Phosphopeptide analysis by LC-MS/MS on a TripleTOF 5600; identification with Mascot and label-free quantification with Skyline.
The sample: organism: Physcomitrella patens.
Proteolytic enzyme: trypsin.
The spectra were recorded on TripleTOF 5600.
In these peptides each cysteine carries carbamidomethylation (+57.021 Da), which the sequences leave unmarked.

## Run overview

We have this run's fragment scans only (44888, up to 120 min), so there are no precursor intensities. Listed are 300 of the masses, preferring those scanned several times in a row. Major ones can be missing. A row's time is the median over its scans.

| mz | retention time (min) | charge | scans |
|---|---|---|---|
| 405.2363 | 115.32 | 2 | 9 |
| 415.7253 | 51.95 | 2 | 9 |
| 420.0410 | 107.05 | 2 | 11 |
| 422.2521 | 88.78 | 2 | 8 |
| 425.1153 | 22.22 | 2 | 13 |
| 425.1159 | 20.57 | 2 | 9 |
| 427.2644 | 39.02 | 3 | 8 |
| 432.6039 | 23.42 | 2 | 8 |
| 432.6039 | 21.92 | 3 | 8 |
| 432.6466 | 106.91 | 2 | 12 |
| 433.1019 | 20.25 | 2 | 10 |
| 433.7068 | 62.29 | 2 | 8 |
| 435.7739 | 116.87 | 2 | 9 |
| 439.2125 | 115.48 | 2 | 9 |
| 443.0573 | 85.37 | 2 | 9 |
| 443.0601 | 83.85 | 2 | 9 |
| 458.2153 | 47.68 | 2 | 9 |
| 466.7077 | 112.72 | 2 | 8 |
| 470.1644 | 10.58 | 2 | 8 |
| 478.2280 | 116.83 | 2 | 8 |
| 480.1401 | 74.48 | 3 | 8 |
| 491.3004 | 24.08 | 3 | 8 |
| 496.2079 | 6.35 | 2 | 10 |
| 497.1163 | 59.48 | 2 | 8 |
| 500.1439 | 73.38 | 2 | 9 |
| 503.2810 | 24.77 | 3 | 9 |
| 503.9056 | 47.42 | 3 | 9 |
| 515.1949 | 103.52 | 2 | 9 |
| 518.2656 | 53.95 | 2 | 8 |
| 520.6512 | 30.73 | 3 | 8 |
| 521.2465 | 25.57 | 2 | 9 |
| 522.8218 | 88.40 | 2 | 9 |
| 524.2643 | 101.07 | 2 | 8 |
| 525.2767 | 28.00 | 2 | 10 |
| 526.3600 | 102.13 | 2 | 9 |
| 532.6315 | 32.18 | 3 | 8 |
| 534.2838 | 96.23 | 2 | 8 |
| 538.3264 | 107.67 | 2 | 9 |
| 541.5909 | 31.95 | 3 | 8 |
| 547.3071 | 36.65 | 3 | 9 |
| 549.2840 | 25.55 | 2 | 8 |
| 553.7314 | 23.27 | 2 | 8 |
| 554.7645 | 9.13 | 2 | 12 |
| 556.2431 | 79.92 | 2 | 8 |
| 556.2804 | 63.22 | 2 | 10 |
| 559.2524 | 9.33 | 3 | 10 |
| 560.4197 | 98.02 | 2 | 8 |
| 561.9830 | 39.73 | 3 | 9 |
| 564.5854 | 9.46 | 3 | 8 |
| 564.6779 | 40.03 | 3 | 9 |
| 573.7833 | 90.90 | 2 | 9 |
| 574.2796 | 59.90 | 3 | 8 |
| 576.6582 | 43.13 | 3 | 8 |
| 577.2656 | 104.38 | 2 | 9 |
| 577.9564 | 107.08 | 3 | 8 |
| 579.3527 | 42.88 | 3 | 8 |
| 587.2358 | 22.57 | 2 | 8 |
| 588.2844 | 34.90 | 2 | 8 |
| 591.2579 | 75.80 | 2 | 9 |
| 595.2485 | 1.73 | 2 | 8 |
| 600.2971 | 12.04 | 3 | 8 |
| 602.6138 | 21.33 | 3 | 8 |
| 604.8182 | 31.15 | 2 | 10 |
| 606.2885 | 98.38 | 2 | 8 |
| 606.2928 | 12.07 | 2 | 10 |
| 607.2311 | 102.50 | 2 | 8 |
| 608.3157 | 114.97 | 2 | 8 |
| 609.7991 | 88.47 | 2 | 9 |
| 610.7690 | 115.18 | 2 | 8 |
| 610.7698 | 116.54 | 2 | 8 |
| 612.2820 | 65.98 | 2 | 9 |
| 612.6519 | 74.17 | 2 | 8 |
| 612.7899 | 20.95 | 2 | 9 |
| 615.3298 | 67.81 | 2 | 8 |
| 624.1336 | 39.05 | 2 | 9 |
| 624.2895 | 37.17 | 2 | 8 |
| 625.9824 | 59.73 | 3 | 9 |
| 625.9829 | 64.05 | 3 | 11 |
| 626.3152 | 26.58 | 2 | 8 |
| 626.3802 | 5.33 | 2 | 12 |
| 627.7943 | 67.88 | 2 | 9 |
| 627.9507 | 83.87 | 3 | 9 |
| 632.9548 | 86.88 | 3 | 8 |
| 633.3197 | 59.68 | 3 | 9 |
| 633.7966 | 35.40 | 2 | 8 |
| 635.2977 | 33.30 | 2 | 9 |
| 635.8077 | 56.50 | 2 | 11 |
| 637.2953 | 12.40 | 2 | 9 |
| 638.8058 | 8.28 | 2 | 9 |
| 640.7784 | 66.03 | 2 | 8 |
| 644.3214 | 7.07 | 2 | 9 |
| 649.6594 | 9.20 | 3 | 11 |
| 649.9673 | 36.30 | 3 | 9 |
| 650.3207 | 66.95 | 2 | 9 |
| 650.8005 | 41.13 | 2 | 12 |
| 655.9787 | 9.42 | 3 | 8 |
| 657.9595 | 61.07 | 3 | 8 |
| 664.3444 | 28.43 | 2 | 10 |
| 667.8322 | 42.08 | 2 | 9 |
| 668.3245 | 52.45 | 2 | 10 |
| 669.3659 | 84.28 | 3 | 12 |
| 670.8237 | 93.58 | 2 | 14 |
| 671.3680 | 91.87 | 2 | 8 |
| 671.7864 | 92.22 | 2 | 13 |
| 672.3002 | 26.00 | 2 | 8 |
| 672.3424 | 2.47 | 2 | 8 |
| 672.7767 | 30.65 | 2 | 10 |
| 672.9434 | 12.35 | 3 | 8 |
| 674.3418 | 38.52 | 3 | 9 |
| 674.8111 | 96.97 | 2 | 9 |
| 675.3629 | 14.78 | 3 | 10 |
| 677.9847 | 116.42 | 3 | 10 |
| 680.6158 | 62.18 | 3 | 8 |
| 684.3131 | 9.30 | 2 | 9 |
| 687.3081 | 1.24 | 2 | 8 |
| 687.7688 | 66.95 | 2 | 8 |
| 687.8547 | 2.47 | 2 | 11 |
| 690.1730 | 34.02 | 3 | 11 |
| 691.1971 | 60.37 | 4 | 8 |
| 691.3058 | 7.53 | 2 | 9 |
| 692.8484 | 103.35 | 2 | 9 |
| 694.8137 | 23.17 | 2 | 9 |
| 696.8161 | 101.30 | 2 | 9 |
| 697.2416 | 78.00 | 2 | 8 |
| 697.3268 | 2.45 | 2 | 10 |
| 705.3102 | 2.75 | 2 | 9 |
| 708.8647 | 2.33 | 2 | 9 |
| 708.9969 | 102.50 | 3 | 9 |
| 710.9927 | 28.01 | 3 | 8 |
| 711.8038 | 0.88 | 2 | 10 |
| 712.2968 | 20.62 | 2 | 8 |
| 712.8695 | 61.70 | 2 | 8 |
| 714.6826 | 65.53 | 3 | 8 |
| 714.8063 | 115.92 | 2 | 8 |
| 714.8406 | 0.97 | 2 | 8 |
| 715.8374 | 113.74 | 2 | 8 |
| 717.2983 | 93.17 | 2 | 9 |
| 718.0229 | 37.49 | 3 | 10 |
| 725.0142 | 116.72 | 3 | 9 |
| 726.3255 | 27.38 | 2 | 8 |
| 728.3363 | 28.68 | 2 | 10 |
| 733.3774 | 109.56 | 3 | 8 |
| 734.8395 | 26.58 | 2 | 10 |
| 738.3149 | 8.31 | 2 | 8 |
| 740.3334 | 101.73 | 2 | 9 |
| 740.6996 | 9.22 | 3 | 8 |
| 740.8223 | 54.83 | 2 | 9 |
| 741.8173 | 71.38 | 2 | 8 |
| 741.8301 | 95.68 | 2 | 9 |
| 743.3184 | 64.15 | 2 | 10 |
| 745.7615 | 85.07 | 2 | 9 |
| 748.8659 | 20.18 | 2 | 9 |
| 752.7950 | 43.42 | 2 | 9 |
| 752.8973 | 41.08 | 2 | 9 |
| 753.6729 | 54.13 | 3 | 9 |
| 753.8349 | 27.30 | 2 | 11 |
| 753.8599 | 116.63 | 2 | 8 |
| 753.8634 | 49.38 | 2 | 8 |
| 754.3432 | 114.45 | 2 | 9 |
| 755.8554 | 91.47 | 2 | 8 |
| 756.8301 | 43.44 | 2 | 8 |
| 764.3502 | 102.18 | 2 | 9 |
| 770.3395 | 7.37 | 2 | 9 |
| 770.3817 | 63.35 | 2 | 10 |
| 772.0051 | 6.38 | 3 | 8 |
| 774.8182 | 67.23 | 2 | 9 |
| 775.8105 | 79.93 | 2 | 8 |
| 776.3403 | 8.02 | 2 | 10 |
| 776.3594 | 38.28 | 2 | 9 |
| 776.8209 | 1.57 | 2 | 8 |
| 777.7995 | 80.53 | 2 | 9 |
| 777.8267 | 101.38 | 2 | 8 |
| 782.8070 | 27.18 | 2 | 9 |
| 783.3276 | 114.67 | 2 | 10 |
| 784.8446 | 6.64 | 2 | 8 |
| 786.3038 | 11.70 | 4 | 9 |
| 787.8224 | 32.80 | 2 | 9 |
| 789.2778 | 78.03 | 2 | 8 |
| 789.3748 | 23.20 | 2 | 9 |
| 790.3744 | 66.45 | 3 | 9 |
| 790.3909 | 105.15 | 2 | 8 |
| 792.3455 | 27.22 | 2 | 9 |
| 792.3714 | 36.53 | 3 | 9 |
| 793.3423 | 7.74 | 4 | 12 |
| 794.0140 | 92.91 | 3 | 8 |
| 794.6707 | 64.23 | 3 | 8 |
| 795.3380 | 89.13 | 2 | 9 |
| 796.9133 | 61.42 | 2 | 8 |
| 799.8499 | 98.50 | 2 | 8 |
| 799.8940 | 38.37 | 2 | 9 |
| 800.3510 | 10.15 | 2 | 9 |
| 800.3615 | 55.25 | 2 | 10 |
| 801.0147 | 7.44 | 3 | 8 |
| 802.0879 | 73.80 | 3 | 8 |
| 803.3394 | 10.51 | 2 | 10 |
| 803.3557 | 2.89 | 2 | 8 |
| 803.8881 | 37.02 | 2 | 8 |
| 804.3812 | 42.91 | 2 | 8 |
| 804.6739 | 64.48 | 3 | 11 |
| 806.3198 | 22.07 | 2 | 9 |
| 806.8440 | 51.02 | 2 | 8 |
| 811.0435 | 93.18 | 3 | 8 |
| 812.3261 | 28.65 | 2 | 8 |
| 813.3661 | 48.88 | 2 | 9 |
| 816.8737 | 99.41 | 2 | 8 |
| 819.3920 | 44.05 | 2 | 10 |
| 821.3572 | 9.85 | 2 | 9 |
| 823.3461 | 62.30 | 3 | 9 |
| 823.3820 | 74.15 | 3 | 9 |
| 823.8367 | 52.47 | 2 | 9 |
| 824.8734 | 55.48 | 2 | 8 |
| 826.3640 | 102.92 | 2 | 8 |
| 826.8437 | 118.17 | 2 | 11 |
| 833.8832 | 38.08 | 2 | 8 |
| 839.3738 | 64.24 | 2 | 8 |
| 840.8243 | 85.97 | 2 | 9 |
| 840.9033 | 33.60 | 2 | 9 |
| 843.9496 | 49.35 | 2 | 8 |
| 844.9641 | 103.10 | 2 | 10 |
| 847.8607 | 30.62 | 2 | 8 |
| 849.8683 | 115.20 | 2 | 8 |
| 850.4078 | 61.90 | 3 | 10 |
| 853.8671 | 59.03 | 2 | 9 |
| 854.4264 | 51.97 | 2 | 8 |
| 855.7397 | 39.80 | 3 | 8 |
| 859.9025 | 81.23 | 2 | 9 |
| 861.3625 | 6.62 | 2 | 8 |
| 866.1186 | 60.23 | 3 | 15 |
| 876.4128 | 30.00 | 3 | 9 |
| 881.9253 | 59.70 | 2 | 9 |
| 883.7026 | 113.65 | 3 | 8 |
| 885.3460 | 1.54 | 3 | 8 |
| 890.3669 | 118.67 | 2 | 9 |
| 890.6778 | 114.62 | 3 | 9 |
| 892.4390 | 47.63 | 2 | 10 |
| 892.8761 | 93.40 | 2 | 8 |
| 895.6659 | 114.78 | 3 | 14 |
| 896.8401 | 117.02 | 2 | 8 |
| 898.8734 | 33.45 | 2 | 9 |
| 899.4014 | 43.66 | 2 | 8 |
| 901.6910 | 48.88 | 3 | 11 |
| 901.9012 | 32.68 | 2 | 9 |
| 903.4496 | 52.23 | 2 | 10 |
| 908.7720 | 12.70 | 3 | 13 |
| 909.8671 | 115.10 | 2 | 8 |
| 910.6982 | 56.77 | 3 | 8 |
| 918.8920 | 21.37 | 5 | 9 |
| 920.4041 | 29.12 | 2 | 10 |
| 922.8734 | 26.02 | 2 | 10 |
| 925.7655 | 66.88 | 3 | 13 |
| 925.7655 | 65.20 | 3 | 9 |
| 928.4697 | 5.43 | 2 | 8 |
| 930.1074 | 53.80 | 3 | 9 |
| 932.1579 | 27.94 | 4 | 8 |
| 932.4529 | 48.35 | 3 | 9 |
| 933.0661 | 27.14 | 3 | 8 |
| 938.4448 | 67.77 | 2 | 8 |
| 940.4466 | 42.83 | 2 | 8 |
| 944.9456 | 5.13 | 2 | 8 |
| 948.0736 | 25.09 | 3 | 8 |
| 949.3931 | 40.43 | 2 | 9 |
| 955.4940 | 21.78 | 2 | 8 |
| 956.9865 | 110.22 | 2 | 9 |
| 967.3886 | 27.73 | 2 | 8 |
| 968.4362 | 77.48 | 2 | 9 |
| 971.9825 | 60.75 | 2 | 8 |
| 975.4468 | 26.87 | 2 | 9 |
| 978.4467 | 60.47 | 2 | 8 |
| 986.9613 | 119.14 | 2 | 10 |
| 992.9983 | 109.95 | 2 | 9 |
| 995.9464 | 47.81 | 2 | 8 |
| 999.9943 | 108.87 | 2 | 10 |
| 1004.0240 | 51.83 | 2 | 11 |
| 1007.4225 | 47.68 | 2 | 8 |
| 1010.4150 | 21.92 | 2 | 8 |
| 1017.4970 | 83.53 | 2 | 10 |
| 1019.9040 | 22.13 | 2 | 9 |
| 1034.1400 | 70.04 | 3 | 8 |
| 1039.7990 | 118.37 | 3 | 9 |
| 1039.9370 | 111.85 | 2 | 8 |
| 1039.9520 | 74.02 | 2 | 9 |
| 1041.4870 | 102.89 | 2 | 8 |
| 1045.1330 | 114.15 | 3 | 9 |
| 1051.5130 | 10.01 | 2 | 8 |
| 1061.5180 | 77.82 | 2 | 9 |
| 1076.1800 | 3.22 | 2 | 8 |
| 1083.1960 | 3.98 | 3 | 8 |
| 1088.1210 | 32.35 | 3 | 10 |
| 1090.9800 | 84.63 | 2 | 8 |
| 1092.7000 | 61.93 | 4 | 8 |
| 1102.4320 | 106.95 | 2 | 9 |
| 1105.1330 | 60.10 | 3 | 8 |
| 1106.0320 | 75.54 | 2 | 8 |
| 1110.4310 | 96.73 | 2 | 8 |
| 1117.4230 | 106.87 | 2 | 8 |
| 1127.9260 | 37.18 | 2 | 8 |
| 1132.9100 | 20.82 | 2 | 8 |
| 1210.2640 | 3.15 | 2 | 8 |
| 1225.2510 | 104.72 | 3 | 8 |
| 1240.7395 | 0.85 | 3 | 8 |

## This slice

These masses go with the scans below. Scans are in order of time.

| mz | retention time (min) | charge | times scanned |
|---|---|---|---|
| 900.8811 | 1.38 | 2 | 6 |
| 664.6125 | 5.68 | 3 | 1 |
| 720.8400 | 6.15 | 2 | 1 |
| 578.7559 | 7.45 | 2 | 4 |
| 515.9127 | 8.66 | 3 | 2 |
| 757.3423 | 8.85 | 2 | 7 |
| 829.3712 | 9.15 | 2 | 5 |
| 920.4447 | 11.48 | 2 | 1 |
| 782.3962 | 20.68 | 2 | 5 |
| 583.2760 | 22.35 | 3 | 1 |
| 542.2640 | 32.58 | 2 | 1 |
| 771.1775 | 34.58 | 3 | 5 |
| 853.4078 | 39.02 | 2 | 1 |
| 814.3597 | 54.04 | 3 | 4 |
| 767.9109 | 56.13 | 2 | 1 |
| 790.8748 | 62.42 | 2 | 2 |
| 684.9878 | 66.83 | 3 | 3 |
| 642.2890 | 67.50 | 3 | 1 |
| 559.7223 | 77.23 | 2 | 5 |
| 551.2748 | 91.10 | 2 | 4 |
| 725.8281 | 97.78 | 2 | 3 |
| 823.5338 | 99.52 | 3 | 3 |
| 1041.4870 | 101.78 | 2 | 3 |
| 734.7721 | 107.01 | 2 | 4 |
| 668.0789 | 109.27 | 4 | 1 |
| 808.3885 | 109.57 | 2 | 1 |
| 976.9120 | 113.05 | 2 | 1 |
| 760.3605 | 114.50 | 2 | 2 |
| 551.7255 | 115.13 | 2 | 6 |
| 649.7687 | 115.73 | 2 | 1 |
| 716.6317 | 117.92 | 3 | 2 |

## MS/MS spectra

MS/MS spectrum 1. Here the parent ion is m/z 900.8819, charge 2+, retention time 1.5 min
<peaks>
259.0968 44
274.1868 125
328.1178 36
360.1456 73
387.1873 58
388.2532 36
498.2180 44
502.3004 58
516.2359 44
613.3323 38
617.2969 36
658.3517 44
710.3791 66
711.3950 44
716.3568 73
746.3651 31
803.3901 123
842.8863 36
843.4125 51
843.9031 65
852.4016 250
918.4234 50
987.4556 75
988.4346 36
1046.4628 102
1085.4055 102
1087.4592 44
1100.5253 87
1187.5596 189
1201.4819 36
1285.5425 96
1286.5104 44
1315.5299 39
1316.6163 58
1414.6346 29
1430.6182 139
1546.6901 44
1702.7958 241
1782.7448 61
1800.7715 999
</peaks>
Best candidate: GVTEESLS(+79.97)DGEDNQLK (very strong, 98%)
Labelled peaks: 388.2532 -> y3 | 502.3004 -> y4 | 746.3651 -> y6 | 803.3901 -> y7 | 918.4234 -> y8 | 1085.4055 -> y9 | 1285.5425 -> y11 | 387.1873 -> b4 | 516.2359 -> b5 | 716.3568 -> b7 | 987.4556 -> y9-H3PO4 | 1100.5253 -> y10-H3PO4 | 1187.5596 -> y11-H3PO4 | 1316.6163 -> y12-H3PO4 | 1546.6901 -> y14-H3PO4 | 498.2180 -> b5-H2O | 1201.4819 -> b12-H3PO4 | 1315.5299 -> b13-H3PO4

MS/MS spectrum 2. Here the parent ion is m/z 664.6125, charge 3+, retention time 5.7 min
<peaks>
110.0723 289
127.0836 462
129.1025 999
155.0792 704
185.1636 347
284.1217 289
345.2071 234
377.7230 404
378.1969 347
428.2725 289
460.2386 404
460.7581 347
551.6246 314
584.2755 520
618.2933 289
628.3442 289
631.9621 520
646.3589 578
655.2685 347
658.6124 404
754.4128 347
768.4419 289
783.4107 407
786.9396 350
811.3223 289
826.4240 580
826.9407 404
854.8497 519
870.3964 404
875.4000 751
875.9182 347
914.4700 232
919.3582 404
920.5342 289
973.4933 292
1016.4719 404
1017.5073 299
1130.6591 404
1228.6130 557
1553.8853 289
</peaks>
Best candidate: GPESSNSSSFMHS(+79.97)TSLTR (weak, 40%); else GPESSNSSSFMHST(+79.97)SLTR (very weak, 20%); else GPESSNSSSFMHSTS(+79.97)LTR (very weak, 15%); else GPESSNSSSFMHSTSLT(+79.97)R (very weak, 10%)
Labelled peaks, taking the likeliest candidate: 811.3223 -> y14^2+ | 854.8497 -> y15^2+ | 919.3582 -> y16^2+ | 155.0792 -> b2 | 284.1217 -> b3 | 783.4107 -> y7-H3PO4 | 618.2933 -> y11-H3PO4^2+ | 127.0836 -> a2 | 658.6124 -> parent-H2O^3+ | 110.0723 -> imm(H)

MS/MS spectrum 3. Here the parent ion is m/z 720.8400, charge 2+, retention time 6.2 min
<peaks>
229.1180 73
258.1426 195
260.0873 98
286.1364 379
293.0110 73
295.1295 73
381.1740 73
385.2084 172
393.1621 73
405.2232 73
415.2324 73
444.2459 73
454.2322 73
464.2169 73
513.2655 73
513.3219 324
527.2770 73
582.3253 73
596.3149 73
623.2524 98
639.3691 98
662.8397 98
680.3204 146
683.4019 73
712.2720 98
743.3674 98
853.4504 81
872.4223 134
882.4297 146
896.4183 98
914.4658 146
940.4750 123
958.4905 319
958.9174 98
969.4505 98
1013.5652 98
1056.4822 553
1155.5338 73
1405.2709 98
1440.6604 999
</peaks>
Best candidate: DGLVSSTTS(+79.97)PLQR (strong, 90%)
Labelled peaks: 513.3219 -> y4 | 680.3204 -> y5 | 882.4297 -> y7 | 969.4505 -> y8 | 1056.4822 -> y9 | 1155.5338 -> y10 | 286.1364 -> b3 | 385.2084 -> b4 | 582.3253 -> y5-H3PO4 | 683.4019 -> y6-H3PO4 | 958.4905 -> y9-H3PO4 | 454.2322 -> b5-H2O | 743.3674 -> b8-H2O | 258.1426 -> a3

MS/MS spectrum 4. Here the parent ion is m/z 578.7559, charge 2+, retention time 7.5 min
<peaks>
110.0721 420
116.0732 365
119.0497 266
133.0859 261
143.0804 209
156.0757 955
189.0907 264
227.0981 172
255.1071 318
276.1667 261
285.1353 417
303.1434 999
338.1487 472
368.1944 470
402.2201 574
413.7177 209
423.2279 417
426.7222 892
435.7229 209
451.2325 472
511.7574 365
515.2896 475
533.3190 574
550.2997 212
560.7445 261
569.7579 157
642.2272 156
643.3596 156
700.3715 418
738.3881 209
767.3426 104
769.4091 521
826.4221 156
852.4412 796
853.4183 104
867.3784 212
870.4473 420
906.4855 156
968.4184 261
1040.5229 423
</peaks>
Best candidate: STTS(+79.97)GQLVFH (moderate, 75%); else STT(+79.97)SGQLVFH (very weak, 25%)
Labelled peaks, taking the likeliest candidate: 156.0757 -> y1 | 303.1434 -> y2 | 402.2201 -> y3 | 515.2896 -> y4 | 643.3596 -> y5 | 700.3715 -> y6 | 867.3784 -> y7 | 968.4184 -> y8 | 189.0907 -> b2 | 285.1353 -> y2-H2O | 769.4091 -> y7-H3PO4 | 870.4473 -> y8-H3PO4 | 435.7229 -> y8-H3PO4^2+ | 569.7579 -> parent-H2O^2+ | 110.0721 -> imm(H)

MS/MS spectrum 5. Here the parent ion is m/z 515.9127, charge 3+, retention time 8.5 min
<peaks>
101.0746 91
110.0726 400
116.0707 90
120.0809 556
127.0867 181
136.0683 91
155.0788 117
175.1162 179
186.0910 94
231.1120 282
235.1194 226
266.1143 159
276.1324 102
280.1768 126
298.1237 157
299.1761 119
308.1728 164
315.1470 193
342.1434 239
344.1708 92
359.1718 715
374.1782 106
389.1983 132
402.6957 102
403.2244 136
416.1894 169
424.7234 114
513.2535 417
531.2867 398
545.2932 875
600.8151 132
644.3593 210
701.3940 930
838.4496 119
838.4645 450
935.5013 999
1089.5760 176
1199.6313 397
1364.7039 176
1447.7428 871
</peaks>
Best candidate: T(+79.97)FQGPPHGIQVER (very strong, 99%)
Labelled peaks: 175.1162 -> y1 | 403.2244 -> y3 | 531.2867 -> y4 | 701.3940 -> y6 | 838.4496 -> y7 | 935.5013 -> y8 | 1089.5760 -> y10 | 545.2932 -> y10^2+ | 1364.7039 -> y12 | 1199.6313 -> y11-H2O | 231.1120 -> b2-H3PO4 | 359.1718 -> b3-H3PO4 | 416.1894 -> b4-H3PO4 | 374.1782 -> b7-H3PO4^2+ | 402.6957 -> b8-H3PO4^2+ | 235.1194 -> PH internal | 276.1324 -> FQ internal | 308.1728 -> HGI internal | 110.0726 -> imm(H) | 120.0809 -> imm(F)

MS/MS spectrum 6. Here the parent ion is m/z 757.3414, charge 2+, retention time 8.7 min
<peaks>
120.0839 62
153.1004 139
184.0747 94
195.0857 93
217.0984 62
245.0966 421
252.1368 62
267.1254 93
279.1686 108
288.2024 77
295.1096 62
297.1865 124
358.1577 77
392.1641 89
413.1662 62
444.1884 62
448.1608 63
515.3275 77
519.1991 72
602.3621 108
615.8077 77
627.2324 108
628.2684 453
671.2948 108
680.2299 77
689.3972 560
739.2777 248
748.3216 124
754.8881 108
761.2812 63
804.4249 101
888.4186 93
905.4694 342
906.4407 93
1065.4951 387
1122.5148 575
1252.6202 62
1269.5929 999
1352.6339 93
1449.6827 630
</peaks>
Best candidate: PM(+15.99)FGCTDSSQVLR (very strong, 98%)
Labelled peaks: 288.2024 -> y2 | 515.3275 -> y4 | 602.3621 -> y5 | 689.3972 -> y6 | 804.4249 -> y7 | 905.4694 -> y8 | 1065.4951 -> y9 | 1122.5148 -> y10 | 1269.5929 -> y11 | 245.0966 -> b2 | 392.1641 -> b3 | 1352.6339 -> y12-CH4SO | 217.0984 -> a2 | 295.1096 -> M(+15.99)F internal

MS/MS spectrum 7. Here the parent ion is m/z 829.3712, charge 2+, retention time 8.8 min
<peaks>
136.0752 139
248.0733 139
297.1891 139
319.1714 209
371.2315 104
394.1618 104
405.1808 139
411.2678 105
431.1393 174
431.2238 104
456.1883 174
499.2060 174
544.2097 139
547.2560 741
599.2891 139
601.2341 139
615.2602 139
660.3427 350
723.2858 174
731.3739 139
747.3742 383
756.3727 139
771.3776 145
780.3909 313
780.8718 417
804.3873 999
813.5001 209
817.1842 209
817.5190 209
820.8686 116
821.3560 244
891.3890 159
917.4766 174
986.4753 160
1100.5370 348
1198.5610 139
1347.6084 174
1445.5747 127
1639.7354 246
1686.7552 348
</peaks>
Best candidate: LVSCNS(+79.97)LGSIGNGGSR (strong, 95%)
Labelled peaks: 319.1714 -> y3 | 547.2560 -> y6 | 660.3427 -> y7 | 747.3742 -> y8 | 804.3873 -> y9 | 917.4766 -> y10 | 1445.5747 -> y14 | 723.2858 -> y14^2+ | 1100.5370 -> y12-H3PO4 | 1347.6084 -> y14-H3PO4 | 756.3727 -> b7-H3PO4 | 780.3909 -> parent-H3PO4^2+ | 820.8686 -> parent-NH3^2+

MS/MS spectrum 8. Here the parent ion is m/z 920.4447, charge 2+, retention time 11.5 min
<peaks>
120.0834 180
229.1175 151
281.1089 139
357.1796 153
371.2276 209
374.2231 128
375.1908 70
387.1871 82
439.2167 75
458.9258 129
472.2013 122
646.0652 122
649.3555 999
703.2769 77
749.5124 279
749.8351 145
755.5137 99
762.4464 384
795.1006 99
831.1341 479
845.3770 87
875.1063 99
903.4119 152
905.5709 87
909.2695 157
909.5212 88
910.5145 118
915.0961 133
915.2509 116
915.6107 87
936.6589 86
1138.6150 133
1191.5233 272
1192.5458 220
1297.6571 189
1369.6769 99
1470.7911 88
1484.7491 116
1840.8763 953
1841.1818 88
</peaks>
Best candidate: DIQDACDLFLPLYEK (very strong, 99%)
Labelled peaks: 439.2167 -> y3 | 649.3555 -> y5 | 762.4464 -> y6 | 909.5212 -> y7 | 1297.6571 -> y10 | 229.1175 -> b2 | 357.1796 -> b3 | 472.2013 -> b4 | 703.2769 -> b6 | 1191.5233 -> b10 | 120.0834 -> imm(F)

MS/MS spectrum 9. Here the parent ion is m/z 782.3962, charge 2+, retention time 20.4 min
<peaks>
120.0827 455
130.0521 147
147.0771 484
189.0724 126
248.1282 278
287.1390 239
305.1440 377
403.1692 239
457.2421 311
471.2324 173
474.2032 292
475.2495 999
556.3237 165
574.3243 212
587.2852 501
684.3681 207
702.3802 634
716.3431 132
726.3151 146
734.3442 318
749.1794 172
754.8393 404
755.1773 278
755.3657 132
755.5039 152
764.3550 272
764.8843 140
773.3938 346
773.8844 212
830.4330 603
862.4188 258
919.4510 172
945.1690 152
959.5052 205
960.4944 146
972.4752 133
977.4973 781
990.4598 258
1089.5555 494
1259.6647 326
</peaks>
Best candidate: GMVDALFQGAVGLGTQ (very strong, 99%)
Labelled peaks: 147.0771 -> y1 | 248.1282 -> y2 | 305.1440 -> y3 | 475.2495 -> y5 | 574.3243 -> y6 | 702.3802 -> y8 | 830.4330 -> y9 | 977.4973 -> y10 | 189.0724 -> b2 | 403.1692 -> b4 | 474.2032 -> b5 | 587.2852 -> b6 | 734.3442 -> b7 | 862.4188 -> b8 | 919.4510 -> b9 | 990.4598 -> b10 | 1089.5555 -> b11 | 1259.6647 -> b13 | 130.0521 -> y1-NH3 | 287.1390 -> y3-H2O | 457.2421 -> y5-H2O | 684.3681 -> y8-H2O | 959.5052 -> y10-H2O | 960.4944 -> y10-NH3 | 716.3431 -> b7-H2O | 972.4752 -> b10-H2O | 773.3938 -> parent-H2O^2+ | 773.8844 -> parent-NH3^2+ | 120.0827 -> imm(F)

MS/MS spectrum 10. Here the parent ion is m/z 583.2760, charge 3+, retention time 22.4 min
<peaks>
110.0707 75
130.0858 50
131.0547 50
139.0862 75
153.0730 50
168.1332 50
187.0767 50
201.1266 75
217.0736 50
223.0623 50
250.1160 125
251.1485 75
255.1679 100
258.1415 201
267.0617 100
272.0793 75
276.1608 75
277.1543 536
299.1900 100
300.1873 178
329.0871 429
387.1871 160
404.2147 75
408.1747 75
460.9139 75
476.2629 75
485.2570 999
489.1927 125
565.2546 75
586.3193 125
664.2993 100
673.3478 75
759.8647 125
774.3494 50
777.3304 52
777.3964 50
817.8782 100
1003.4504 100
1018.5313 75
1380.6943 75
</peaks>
Best candidate: LSS(+79.97)PGAHLQIQMEEK (very strong, 98%)
Labelled peaks: 276.1608 -> y2 | 664.2993 -> y5 | 777.3964 -> y6 | 1018.5313 -> y8 | 1380.6943 -> y12 | 774.3494 -> y13^2+ | 817.8782 -> y14^2+ | 201.1266 -> b2 | 130.0858 -> y1-NH3 | 258.1415 -> y2-H2O | 387.1871 -> y3-H2O | 110.0707 -> imm(H)

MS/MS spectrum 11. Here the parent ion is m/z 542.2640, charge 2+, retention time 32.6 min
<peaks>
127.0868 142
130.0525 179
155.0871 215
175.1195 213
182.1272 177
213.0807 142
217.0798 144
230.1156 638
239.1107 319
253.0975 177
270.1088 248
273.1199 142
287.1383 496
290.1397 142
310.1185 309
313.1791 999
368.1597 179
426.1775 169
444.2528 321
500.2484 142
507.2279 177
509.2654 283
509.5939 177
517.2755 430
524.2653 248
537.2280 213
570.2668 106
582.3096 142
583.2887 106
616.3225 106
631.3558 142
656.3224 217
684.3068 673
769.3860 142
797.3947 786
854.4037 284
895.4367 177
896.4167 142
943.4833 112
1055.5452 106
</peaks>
Best candidate: DHGLNFIGPN (weak, 50%); else DHGINFIGPN (weak, 50%)
Labelled peaks, taking the likeliest candidate: 230.1156 -> y2 | 287.1383 -> y3 | 253.0975 -> b2 | 310.1185 -> b3 | 684.3068 -> b6 | 797.3947 -> b7 | 854.4037 -> b8 | 270.1088 -> y3-NH3 | 656.3224 -> a6

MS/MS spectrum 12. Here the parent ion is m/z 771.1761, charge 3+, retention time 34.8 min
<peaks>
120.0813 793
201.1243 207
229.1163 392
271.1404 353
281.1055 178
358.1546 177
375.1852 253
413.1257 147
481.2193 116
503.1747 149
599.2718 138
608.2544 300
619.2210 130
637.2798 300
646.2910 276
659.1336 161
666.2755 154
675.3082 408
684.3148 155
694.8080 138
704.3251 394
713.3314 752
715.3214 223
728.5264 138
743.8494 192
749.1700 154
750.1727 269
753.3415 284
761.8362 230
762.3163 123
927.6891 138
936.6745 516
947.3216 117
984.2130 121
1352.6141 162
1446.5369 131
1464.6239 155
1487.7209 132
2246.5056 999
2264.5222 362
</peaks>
Best candidate: unidentified

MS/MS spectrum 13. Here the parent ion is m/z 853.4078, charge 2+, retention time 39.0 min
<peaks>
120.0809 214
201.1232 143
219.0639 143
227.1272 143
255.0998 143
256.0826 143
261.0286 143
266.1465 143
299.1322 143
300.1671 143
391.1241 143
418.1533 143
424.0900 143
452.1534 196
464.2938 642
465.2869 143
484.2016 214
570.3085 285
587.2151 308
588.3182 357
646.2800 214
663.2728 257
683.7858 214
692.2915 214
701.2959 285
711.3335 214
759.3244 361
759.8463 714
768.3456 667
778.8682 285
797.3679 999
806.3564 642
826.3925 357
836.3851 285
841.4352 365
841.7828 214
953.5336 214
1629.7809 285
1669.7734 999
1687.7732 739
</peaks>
Best candidate: unassigned

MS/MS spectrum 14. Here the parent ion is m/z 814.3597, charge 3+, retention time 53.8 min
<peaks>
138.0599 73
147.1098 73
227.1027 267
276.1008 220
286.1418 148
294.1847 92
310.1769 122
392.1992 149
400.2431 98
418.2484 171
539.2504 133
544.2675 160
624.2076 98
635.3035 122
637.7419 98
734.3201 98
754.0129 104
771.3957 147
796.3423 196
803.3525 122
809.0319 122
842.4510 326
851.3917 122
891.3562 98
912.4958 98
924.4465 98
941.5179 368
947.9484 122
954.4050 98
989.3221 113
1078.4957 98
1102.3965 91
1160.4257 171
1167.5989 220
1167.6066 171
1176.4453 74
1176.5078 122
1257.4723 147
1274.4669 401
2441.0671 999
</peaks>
Best candidate: GDIYS(+79.97)DSRADNPEVANIYAYK (weak, 50%); else GDIYSDS(+79.97)RADNPEVANIYAYK (very weak, 35%)
Labelled peaks, taking the likeliest candidate: 310.1769 -> y2 | 544.2675 -> y4 | 771.3957 -> y6 | 842.4510 -> y7 | 941.5179 -> y8 | 1167.6066 -> y10 | 286.1418 -> b3 | 1160.4257 -> b10 | 1274.4669 -> b11 | 637.7419 -> b11^2+ | 947.9484 -> y17-H3PO4^2+ | 1176.5078 -> b11-H3PO4 | 2441.0671 -> parent

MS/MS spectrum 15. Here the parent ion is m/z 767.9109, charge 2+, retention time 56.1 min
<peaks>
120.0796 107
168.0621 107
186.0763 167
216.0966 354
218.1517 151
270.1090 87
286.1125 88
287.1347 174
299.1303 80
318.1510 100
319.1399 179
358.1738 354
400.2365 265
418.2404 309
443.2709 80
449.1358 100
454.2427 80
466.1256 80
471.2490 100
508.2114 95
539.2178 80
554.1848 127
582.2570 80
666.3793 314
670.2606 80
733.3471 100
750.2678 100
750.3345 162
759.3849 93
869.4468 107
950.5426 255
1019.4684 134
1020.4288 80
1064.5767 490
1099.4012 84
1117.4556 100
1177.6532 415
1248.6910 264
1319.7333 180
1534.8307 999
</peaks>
Best candidate: NTAALNGNITFSIAK (strong, 90%)
Labelled peaks: 218.1517 -> y2 | 666.3793 -> y6 | 950.5426 -> y9 | 1064.5767 -> y10 | 1177.6532 -> y11 | 1248.6910 -> y12 | 1319.7333 -> y13 | 216.0966 -> b2 | 287.1347 -> b3 | 358.1738 -> b4 | 471.2490 -> b5 | 869.4468 -> b9 | 270.1090 -> b3-NH3 | 1534.8307 -> parent | 286.1125 -> NGN internal | 120.0796 -> imm(F)

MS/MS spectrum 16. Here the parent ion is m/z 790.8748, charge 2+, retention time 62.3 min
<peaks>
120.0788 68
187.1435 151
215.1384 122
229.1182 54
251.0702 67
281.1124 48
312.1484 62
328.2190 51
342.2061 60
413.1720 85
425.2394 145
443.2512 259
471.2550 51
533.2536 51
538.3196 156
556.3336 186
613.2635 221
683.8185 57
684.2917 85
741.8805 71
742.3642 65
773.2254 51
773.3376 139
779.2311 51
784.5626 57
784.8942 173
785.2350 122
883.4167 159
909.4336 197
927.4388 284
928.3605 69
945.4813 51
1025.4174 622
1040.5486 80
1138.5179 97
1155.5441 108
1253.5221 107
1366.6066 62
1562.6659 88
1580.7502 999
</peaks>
Best candidate: TLLDLPDEAPTTS(+79.97)K (moderate, 70%); else TLLDLPDEAPTT(+79.97)SK (very weak, 20%); else TLLDLPDEAPT(+79.97)TSK (very weak, 10%)
Labelled peaks, taking the likeliest candidate: 613.2635 -> y5 | 684.2917 -> y6 | 928.3605 -> y8 | 1025.4174 -> y9 | 1138.5179 -> y10 | 1253.5221 -> y11 | 1366.6066 -> y12 | 683.8185 -> y12^2+ | 215.1384 -> b2 | 328.2190 -> b3 | 443.2512 -> b4 | 556.3336 -> b5 | 927.4388 -> y9-H3PO4 | 1155.5441 -> y11-H3PO4 | 425.2394 -> b4-H2O | 538.3196 -> b5-H2O | 187.1435 -> a2 | 741.8805 -> parent-H3PO4^2+ | 1580.7502 -> parent | 229.1182 -> LD internal

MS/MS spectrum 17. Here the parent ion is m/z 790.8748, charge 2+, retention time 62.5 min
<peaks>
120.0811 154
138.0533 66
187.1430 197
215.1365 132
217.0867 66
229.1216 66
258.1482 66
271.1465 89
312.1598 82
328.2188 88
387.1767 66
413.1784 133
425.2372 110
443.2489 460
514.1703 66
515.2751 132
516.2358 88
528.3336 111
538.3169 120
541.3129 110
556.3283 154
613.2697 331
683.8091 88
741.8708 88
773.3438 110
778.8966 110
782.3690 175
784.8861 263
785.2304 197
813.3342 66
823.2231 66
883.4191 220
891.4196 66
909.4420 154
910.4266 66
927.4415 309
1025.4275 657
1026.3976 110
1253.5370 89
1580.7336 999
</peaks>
Best candidate: TLLDLPDEAPTTS(+79.97)K (weak, 55%); else TLLDLPDEAPT(+79.97)TSK (very weak, 20%); else TLLDLPDEAPTT(+79.97)SK (very weak, 15%)
Labelled peaks, taking the likeliest candidate: 613.2697 -> y5 | 813.3342 -> y7 | 1025.4275 -> y9 | 1253.5370 -> y11 | 683.8091 -> y12^2+ | 215.1365 -> b2 | 328.2188 -> b3 | 443.2489 -> b4 | 556.3283 -> b5 | 515.2751 -> y5-H3PO4 | 927.4415 -> y9-H3PO4 | 425.2372 -> b4-H2O | 538.3169 -> b5-H2O | 187.1430 -> a2 | 782.3690 -> parent-NH3^2+ | 1580.7336 -> parent

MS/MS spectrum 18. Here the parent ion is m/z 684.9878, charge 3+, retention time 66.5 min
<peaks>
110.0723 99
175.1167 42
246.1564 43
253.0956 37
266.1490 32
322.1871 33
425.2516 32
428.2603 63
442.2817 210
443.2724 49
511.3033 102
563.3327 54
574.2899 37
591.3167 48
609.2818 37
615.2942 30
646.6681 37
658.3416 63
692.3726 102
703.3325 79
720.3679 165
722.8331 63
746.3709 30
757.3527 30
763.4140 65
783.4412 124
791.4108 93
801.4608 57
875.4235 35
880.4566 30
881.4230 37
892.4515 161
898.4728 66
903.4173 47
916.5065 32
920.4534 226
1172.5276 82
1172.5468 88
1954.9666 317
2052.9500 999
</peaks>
Best candidate: RASLYEAEHDGSKS(+79.97)PVAR (very strong, 98%)
Labelled peaks: 175.1167 -> y1 | 246.1564 -> y2 | 442.2817 -> y4 | 609.2818 -> y5 | 881.4230 -> y8 | 428.2603 -> b4 | 591.3167 -> b5 | 720.3679 -> b6 | 791.4108 -> b7 | 920.4534 -> b8 | 1172.5276 -> b10 | 722.8331 -> b13^2+ | 425.2516 -> y4-NH3 | 511.3033 -> y5-H3PO4 | 783.4412 -> y8-H3PO4 | 898.4728 -> y9-H3PO4 | 574.2899 -> b5-NH3 | 703.3325 -> b6-NH3 | 903.4173 -> b8-NH3 | 757.3527 -> b14-H3PO4^2+ | 563.3327 -> a5 | 692.3726 -> a6 | 763.4140 -> a7 | 892.4515 -> a8 | 2052.9500 -> parent | 110.0723 -> imm(H)

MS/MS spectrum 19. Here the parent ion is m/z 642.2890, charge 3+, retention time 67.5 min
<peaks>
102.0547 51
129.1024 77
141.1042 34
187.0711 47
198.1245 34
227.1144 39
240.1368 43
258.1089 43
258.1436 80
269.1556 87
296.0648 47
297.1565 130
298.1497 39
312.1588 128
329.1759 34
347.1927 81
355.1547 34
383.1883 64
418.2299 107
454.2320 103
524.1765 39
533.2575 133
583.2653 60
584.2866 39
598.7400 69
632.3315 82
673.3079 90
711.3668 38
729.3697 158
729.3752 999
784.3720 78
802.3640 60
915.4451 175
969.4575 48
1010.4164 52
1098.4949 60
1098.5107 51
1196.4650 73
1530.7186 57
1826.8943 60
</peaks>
Best candidate: AGS(+79.97)VEKTEQGEPVDAAEK (very strong, 98%)
Labelled peaks: 347.1927 -> y3 | 418.2299 -> y4 | 533.2575 -> y5 | 632.3315 -> y6 | 729.3752 -> y7 | 915.4451 -> y9 | 1530.7186 -> y14 | 296.0648 -> b3 | 524.1765 -> b5 | 1010.4164 -> b9 | 1196.4650 -> b11 | 598.7400 -> b11^2+ | 129.1024 -> y1-H2O | 258.1436 -> y2-H2O | 329.1759 -> y3-H2O | 711.3668 -> y7-H2O | 297.1565 -> b4-H3PO4 | 784.3720 -> b8-H3PO4 | 969.4575 -> b10-H3PO4 | 1098.5107 -> b11-H3PO4 | 187.0711 -> GE internal | 258.1089 -> EQ internal | 454.2320 -> PVDAA internal | 102.0547 -> imm(E)

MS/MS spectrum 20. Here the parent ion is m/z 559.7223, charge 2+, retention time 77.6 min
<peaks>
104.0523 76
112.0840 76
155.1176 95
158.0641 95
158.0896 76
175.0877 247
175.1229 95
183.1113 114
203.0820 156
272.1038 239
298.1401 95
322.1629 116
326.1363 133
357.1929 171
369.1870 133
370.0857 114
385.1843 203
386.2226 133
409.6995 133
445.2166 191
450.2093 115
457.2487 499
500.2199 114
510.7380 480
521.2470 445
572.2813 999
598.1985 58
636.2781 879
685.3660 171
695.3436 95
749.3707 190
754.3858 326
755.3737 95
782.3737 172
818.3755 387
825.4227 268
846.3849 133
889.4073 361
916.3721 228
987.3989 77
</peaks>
Best candidate: MAS(+79.97)IDAQM(+15.99)R (very strong, 99%)
Labelled peaks: 450.2093 -> y3 | 521.2470 -> y4 | 636.2781 -> y5 | 749.3707 -> y6 | 916.3721 -> y7 | 987.3989 -> y8 | 203.0820 -> b2 | 370.0857 -> b3 | 598.1985 -> b5 | 158.0896 -> y1-NH3 | 572.2813 -> y5-CH4SO | 685.3660 -> y6-CH4SO | 818.3755 -> y7-H3PO4 | 409.6995 -> y7-H3PO4^2+ | 889.4073 -> y8-H3PO4 | 445.2166 -> y8-H3PO4^2+ | 272.1038 -> b3-H3PO4 | 385.1843 -> b4-H3PO4 | 500.2199 -> b5-H3PO4 | 175.0877 -> a2 | 510.7380 -> parent-H3PO4^2+ | 104.0523 -> imm(M)

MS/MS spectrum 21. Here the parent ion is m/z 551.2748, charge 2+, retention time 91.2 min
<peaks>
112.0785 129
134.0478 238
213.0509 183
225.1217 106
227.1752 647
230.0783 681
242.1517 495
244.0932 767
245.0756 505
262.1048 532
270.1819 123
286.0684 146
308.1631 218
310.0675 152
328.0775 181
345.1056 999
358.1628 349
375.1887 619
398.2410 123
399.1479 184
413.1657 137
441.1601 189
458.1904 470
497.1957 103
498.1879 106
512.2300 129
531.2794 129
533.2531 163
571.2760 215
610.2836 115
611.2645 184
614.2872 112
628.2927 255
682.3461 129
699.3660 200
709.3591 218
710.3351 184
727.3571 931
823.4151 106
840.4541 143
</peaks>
Best candidate: NDDLLGVLQD (very strong, 99%)
Labelled peaks: 262.1048 -> y2 | 375.1887 -> y3 | 531.2794 -> y5 | 230.0783 -> b2 | 345.1056 -> b3 | 458.1904 -> b4 | 571.2760 -> b5 | 628.2927 -> b6 | 840.4541 -> b8 | 244.0932 -> y2-H2O | 245.0756 -> y2-NH3 | 358.1628 -> y3-NH3 | 213.0509 -> b2-NH3 | 328.0775 -> b3-NH3 | 441.1601 -> b4-NH3 | 610.2836 -> b6-H2O | 611.2645 -> b6-NH3 | 709.3591 -> b7-H2O | 710.3351 -> b7-NH3 | 227.1752 -> LL internal | 242.1517 -> LQ internal | 270.1819 -> LGV internal | 398.2410 -> GVLQ internal

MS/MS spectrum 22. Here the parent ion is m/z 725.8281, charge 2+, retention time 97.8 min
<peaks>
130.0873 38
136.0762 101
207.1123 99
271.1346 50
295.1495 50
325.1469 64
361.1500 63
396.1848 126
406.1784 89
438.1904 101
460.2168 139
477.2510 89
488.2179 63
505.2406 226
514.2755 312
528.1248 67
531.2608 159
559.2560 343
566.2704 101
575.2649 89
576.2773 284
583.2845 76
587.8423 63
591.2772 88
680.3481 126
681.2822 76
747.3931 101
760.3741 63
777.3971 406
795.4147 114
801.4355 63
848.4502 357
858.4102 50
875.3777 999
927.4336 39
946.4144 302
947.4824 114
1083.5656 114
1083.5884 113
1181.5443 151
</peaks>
Best candidate: AYGNVAPPS(+79.97)PQNR (very strong, 99%)
Labelled peaks: 514.2755 -> y4 | 681.2822 -> y5 | 875.3777 -> y7 | 438.1904 -> y7^2+ | 946.4144 -> y8 | 406.1784 -> b4 | 505.2406 -> b5 | 576.2773 -> b6 | 680.3481 -> y6-H3PO4 | 777.3971 -> y7-H3PO4 | 848.4502 -> y8-H3PO4 | 488.2179 -> b5-NH3 | 559.2560 -> b6-NH3 | 207.1123 -> a2 | 136.0762 -> imm(Y)

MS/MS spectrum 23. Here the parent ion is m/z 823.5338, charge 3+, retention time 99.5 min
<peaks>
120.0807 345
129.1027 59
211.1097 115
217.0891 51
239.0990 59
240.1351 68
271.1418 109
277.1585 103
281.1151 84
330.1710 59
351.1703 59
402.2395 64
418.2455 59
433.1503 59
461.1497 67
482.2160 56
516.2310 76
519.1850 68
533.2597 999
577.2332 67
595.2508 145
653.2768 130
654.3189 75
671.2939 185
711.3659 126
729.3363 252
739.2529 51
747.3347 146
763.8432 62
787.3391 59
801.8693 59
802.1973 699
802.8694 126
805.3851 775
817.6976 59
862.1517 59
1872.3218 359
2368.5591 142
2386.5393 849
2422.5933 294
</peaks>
Best candidate: no reliable match

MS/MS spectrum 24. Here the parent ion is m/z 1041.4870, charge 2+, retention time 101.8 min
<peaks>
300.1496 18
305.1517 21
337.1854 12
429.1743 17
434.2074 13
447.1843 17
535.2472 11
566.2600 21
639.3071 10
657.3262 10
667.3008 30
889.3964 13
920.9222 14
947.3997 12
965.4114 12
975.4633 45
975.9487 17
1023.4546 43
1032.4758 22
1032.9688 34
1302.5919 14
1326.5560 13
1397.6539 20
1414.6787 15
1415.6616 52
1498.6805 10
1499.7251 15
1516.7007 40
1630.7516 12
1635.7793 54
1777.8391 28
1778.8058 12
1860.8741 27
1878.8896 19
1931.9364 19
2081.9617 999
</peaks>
Best candidate: MVGMTFLGLQRT(+79.97)ACFGGR (weak, 55%); else MVGMT(+79.97)FLGLQRTACFGGR (very weak, 5%)
Labelled peaks, taking the likeliest candidate: 1302.5919 -> y11 | 975.9487 -> y17^2+ | 667.3008 -> b6 | 1415.6616 -> b12 | 889.3964 -> y15-NH3^2+ | 1397.6539 -> b12-H2O | 1032.4758 -> parent-H2O^2+ | 1032.9688 -> parent-NH3^2+ | 2081.9617 -> parent

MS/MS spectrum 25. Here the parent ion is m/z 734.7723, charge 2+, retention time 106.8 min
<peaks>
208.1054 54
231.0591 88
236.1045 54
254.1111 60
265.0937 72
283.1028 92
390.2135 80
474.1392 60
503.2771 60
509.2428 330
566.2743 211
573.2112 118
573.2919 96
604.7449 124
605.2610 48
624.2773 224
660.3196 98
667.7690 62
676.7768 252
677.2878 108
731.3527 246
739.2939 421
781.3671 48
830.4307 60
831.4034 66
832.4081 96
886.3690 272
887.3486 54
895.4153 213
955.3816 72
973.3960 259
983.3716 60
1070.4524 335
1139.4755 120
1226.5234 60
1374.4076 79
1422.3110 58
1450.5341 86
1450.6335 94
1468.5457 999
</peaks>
Best candidate: GSSS(+79.97)PSFDDGNYR (strong, 85%); else GSS(+79.97)SPSFDDGNYR (very weak, 10%)
Labelled peaks, taking the likeliest candidate: 509.2428 -> y4 | 624.2773 -> y5 | 739.2939 -> y6 | 886.3690 -> y7 | 973.3960 -> y8 | 1070.4524 -> y9 | 955.3816 -> y8-H2O | 1139.4755 -> y10-H3PO4 | 1226.5234 -> y11-H3PO4

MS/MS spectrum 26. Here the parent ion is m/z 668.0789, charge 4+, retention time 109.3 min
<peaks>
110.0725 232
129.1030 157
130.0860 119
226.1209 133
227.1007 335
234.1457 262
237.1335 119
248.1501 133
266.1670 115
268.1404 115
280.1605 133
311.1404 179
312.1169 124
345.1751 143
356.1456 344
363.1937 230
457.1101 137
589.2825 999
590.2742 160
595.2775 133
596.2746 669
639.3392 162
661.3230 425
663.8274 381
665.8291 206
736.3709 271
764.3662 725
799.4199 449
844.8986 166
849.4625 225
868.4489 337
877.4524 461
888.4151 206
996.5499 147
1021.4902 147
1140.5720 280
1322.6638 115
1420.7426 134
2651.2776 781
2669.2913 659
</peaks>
Best candidate: QAEQRPALSGSVDVHKS(+79.97)PLPEESK (strong, 85%)
Labelled peaks: 234.1457 -> y2 | 589.2825 -> y5 | 799.4199 -> y7 | 665.8291 -> y11^2+ | 844.8986 -> y15^2+ | 888.4151 -> y16^2+ | 129.1030 -> y1-H2O | 130.0860 -> y1-NH3 | 345.1751 -> y3-H2O | 868.4489 -> y8-H3PO4 | 312.1169 -> b3-NH3 | 596.2746 -> b5-NH3 | 764.3662 -> b7-NH3 | 877.4524 -> b8-NH3 | 661.3230 -> b13-H2O^2+ | 663.8274 -> parent-NH3^4+ | 2669.2913 -> parent | 227.1007 -> PE internal | 237.1335 -> VH internal | 356.1456 -> PEE internal | 110.0725 -> imm(H)

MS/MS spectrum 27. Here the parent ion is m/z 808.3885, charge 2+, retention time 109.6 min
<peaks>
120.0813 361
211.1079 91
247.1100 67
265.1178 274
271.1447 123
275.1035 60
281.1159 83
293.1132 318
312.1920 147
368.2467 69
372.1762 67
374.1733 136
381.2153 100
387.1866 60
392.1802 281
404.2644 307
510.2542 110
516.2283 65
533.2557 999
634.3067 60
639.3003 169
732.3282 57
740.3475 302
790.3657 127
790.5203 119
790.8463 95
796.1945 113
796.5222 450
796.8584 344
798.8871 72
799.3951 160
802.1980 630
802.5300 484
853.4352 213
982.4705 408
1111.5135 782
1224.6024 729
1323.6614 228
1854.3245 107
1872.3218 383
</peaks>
Best candidate: EYVIEELTEESFK (very strong, 99%)
Labelled peaks: 381.2153 -> y3 | 510.2542 -> y4 | 639.3003 -> y5 | 740.3475 -> y6 | 853.4352 -> y7 | 982.4705 -> y8 | 1111.5135 -> y9 | 1224.6024 -> y10 | 1323.6614 -> y11 | 293.1132 -> b2 | 392.1802 -> b3 | 634.3067 -> b5 | 275.1035 -> b2-H2O | 374.1733 -> b3-H2O | 265.1178 -> a2 | 799.3951 -> parent-H2O^2+ | 372.1762 -> IEE internal | 120.0813 -> imm(F)

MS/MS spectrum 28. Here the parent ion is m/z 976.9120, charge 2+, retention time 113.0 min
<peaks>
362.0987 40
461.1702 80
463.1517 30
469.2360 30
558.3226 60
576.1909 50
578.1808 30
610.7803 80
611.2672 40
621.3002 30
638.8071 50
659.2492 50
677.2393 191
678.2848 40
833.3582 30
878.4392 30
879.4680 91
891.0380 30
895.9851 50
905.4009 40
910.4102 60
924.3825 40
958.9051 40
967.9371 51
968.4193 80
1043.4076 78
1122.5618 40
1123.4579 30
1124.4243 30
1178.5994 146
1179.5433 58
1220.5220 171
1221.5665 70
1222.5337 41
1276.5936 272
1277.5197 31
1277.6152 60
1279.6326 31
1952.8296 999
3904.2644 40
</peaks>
Best candidate: DMDVDTPPATGQS(+79.97)PVSQK (strong, 90%)
Labelled peaks: 558.3226 -> y5 | 910.4102 -> y8 | 1179.5433 -> y11 | 1276.5936 -> y12 | 638.8071 -> y12^2+ | 362.0987 -> b3 | 461.1702 -> b4 | 576.1909 -> b5 | 677.2393 -> b6 | 1178.5994 -> y12-H3PO4 | 924.3825 -> b9-H2O | 968.4193 -> parent-NH3^2+ | 1952.8296 -> parent

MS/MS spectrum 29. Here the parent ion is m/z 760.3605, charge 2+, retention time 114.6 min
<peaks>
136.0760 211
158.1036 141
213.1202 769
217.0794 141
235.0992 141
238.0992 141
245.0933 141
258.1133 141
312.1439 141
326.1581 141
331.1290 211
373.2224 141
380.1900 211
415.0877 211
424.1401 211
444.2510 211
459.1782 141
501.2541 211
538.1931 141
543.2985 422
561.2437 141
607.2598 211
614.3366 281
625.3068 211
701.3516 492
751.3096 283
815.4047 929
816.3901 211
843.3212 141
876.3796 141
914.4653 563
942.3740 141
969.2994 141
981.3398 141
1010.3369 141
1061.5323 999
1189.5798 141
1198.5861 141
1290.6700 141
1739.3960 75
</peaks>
Best candidate: DNTQFVNGTPVGDR (very strong, 98%)
Labelled peaks: 543.2985 -> y5 | 701.3516 -> y7 | 815.4047 -> y8 | 914.4653 -> y9 | 1061.5323 -> y10 | 1189.5798 -> y11 | 331.1290 -> b3 | 459.1782 -> b4 | 876.3796 -> b8

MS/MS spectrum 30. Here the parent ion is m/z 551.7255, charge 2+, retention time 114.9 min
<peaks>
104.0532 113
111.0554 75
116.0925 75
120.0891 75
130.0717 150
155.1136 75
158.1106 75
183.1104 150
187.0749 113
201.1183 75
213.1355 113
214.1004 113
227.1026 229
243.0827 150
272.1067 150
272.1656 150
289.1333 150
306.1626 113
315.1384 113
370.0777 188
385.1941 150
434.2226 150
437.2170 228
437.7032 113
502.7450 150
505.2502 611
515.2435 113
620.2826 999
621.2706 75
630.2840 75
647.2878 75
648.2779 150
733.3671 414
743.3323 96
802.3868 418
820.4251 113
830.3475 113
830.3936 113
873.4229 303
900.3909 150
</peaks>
Compared with scan 20, the neutral mass is about 15.99 Da lighter. Shared peaks include that scan's b3. Moved by the same mass: that scan's y3 to 434.2226, y4 to 505.2502, y5 to 620.2826, y6 to 733.3671.
Best candidate: MAS(+79.97)IDAQMR (very strong, 99%)
Labelled peaks: 306.1626 -> y2 | 434.2226 -> y3 | 505.2502 -> y4 | 620.2826 -> y5 | 733.3671 -> y6 | 370.0777 -> b3 | 289.1333 -> y2-NH3 | 802.3868 -> y7-H3PO4 | 873.4229 -> y8-H3PO4 | 437.2170 -> y8-H3PO4^2+ | 272.1067 -> b3-H3PO4 | 385.1941 -> b4-H3PO4 | 830.3475 -> b8-H3PO4 | 502.7450 -> parent-H3PO4^2+ | 104.0532 -> imm(M)

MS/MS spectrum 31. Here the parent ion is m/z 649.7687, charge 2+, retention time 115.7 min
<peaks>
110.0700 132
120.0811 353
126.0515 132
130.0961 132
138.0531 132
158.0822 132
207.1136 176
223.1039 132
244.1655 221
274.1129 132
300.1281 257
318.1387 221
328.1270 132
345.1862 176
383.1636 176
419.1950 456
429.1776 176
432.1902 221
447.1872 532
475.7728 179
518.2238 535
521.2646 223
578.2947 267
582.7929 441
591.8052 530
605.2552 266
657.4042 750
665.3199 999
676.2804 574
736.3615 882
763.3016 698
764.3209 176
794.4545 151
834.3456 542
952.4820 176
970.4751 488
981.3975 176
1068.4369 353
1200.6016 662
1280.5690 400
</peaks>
Best candidate: ETSFASGSAS(+79.97)FK (moderate, 80%); else ETSFASGS(+79.97)ASFK (very weak, 15%)
Labelled peaks, taking the likeliest candidate: 676.2804 -> y6 | 763.3016 -> y7 | 834.3456 -> y8 | 981.3975 -> y9 | 1068.4369 -> y10 | 521.2646 -> y5-H3PO4 | 578.2947 -> y6-H3PO4 | 665.3199 -> y7-H3PO4 | 736.3615 -> y8-H3PO4 | 970.4751 -> y10-H3PO4 | 447.1872 -> b4-H2O | 518.2238 -> b5-H2O | 605.2552 -> b6-H2O | 120.0811 -> imm(F)

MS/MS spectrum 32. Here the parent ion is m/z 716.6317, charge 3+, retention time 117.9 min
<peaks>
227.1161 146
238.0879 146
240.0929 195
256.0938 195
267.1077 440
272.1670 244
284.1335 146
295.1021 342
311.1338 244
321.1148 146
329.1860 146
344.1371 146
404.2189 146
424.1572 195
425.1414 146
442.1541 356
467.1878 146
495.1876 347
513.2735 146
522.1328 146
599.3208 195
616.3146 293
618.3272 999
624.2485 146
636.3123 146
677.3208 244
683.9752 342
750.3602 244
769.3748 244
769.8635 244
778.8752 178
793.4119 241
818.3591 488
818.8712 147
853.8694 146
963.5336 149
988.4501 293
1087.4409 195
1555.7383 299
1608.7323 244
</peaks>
Best candidate: (-17.03)-QGSGEAGGY(+79.97)AEDGIGHHVTSR (strong, 90%)
Labelled peaks: 599.3208 -> y5 | 793.4119 -> y7 | 818.3591 -> y15^2+ | 853.8694 -> y16^2+ | 256.0938 -> b3 | 442.1541 -> b5 | 295.1021 -> b4-H2O | 495.1876 -> b6-H2O | 683.9752 -> parent-H3PO4^3+

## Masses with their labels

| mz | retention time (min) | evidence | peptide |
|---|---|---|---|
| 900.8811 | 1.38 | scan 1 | GVTEESLS(+79.97)DGEDNQLK |
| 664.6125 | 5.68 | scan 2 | GPESSNSSSFMHS(+79.97)TSLTR (site uncertain) |
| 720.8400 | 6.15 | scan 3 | DGLVSSTTS(+79.97)PLQR |
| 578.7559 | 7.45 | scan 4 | STTS(+79.97)GQLVFH (site uncertain) |
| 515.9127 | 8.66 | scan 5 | T(+79.97)FQGPPHGIQVER |
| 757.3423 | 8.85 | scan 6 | PM(+15.99)FGCTDSSQVLR |
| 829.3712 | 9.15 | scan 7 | LVSCNS(+79.97)LGSIGNGGSR |
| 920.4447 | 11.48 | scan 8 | DIQDACDLFLPLYEK |
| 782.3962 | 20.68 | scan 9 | GMVDALFQGAVGLGTQ |
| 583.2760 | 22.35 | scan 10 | LSS(+79.97)PGAHLQIQMEEK |
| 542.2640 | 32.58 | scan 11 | DHGLNFIGPN (I or L uncertain) |
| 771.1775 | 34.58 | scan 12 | not assigned |
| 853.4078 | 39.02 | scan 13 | not assigned |
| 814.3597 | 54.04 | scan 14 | GDIYS(+79.97)DSRADNPEVANIYAYK (site uncertain) |
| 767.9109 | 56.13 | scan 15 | NTAALNGNITFSIAK |
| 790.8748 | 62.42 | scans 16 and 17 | TLLDLPDEAPTTS(+79.97)K (site uncertain) |
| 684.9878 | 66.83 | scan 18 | RASLYEAEHDGSKS(+79.97)PVAR |
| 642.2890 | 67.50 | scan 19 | AGS(+79.97)VEKTEQGEPVDAAEK |
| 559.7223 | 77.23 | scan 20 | MAS(+79.97)IDAQM(+15.99)R |
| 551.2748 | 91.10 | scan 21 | NDDLLGVLQD |
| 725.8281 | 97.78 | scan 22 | AYGNVAPPS(+79.97)PQNR |
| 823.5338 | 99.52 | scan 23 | not assigned |
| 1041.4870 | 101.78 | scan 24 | MVGMTFLGLQRT(+79.97)ACFGGR (uncertain) |
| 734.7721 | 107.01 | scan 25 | GSSS(+79.97)PSFDDGNYR (site uncertain) |
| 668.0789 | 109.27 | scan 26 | QAEQRPALSGSVDVHKS(+79.97)PLPEESK |
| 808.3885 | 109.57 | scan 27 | EYVIEELTEESFK |
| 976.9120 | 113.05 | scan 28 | DMDVDTPPATGQS(+79.97)PVSQK |
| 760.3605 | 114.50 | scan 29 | DNTQFVNGTPVGDR |
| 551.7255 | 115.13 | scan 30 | MAS(+79.97)IDAQMR |
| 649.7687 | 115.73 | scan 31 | ETSFASGSAS(+79.97)FK (site uncertain) |
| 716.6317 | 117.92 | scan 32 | (-17.03)-QGSGEAGGY(+79.97)AEDGIGHHVTSR |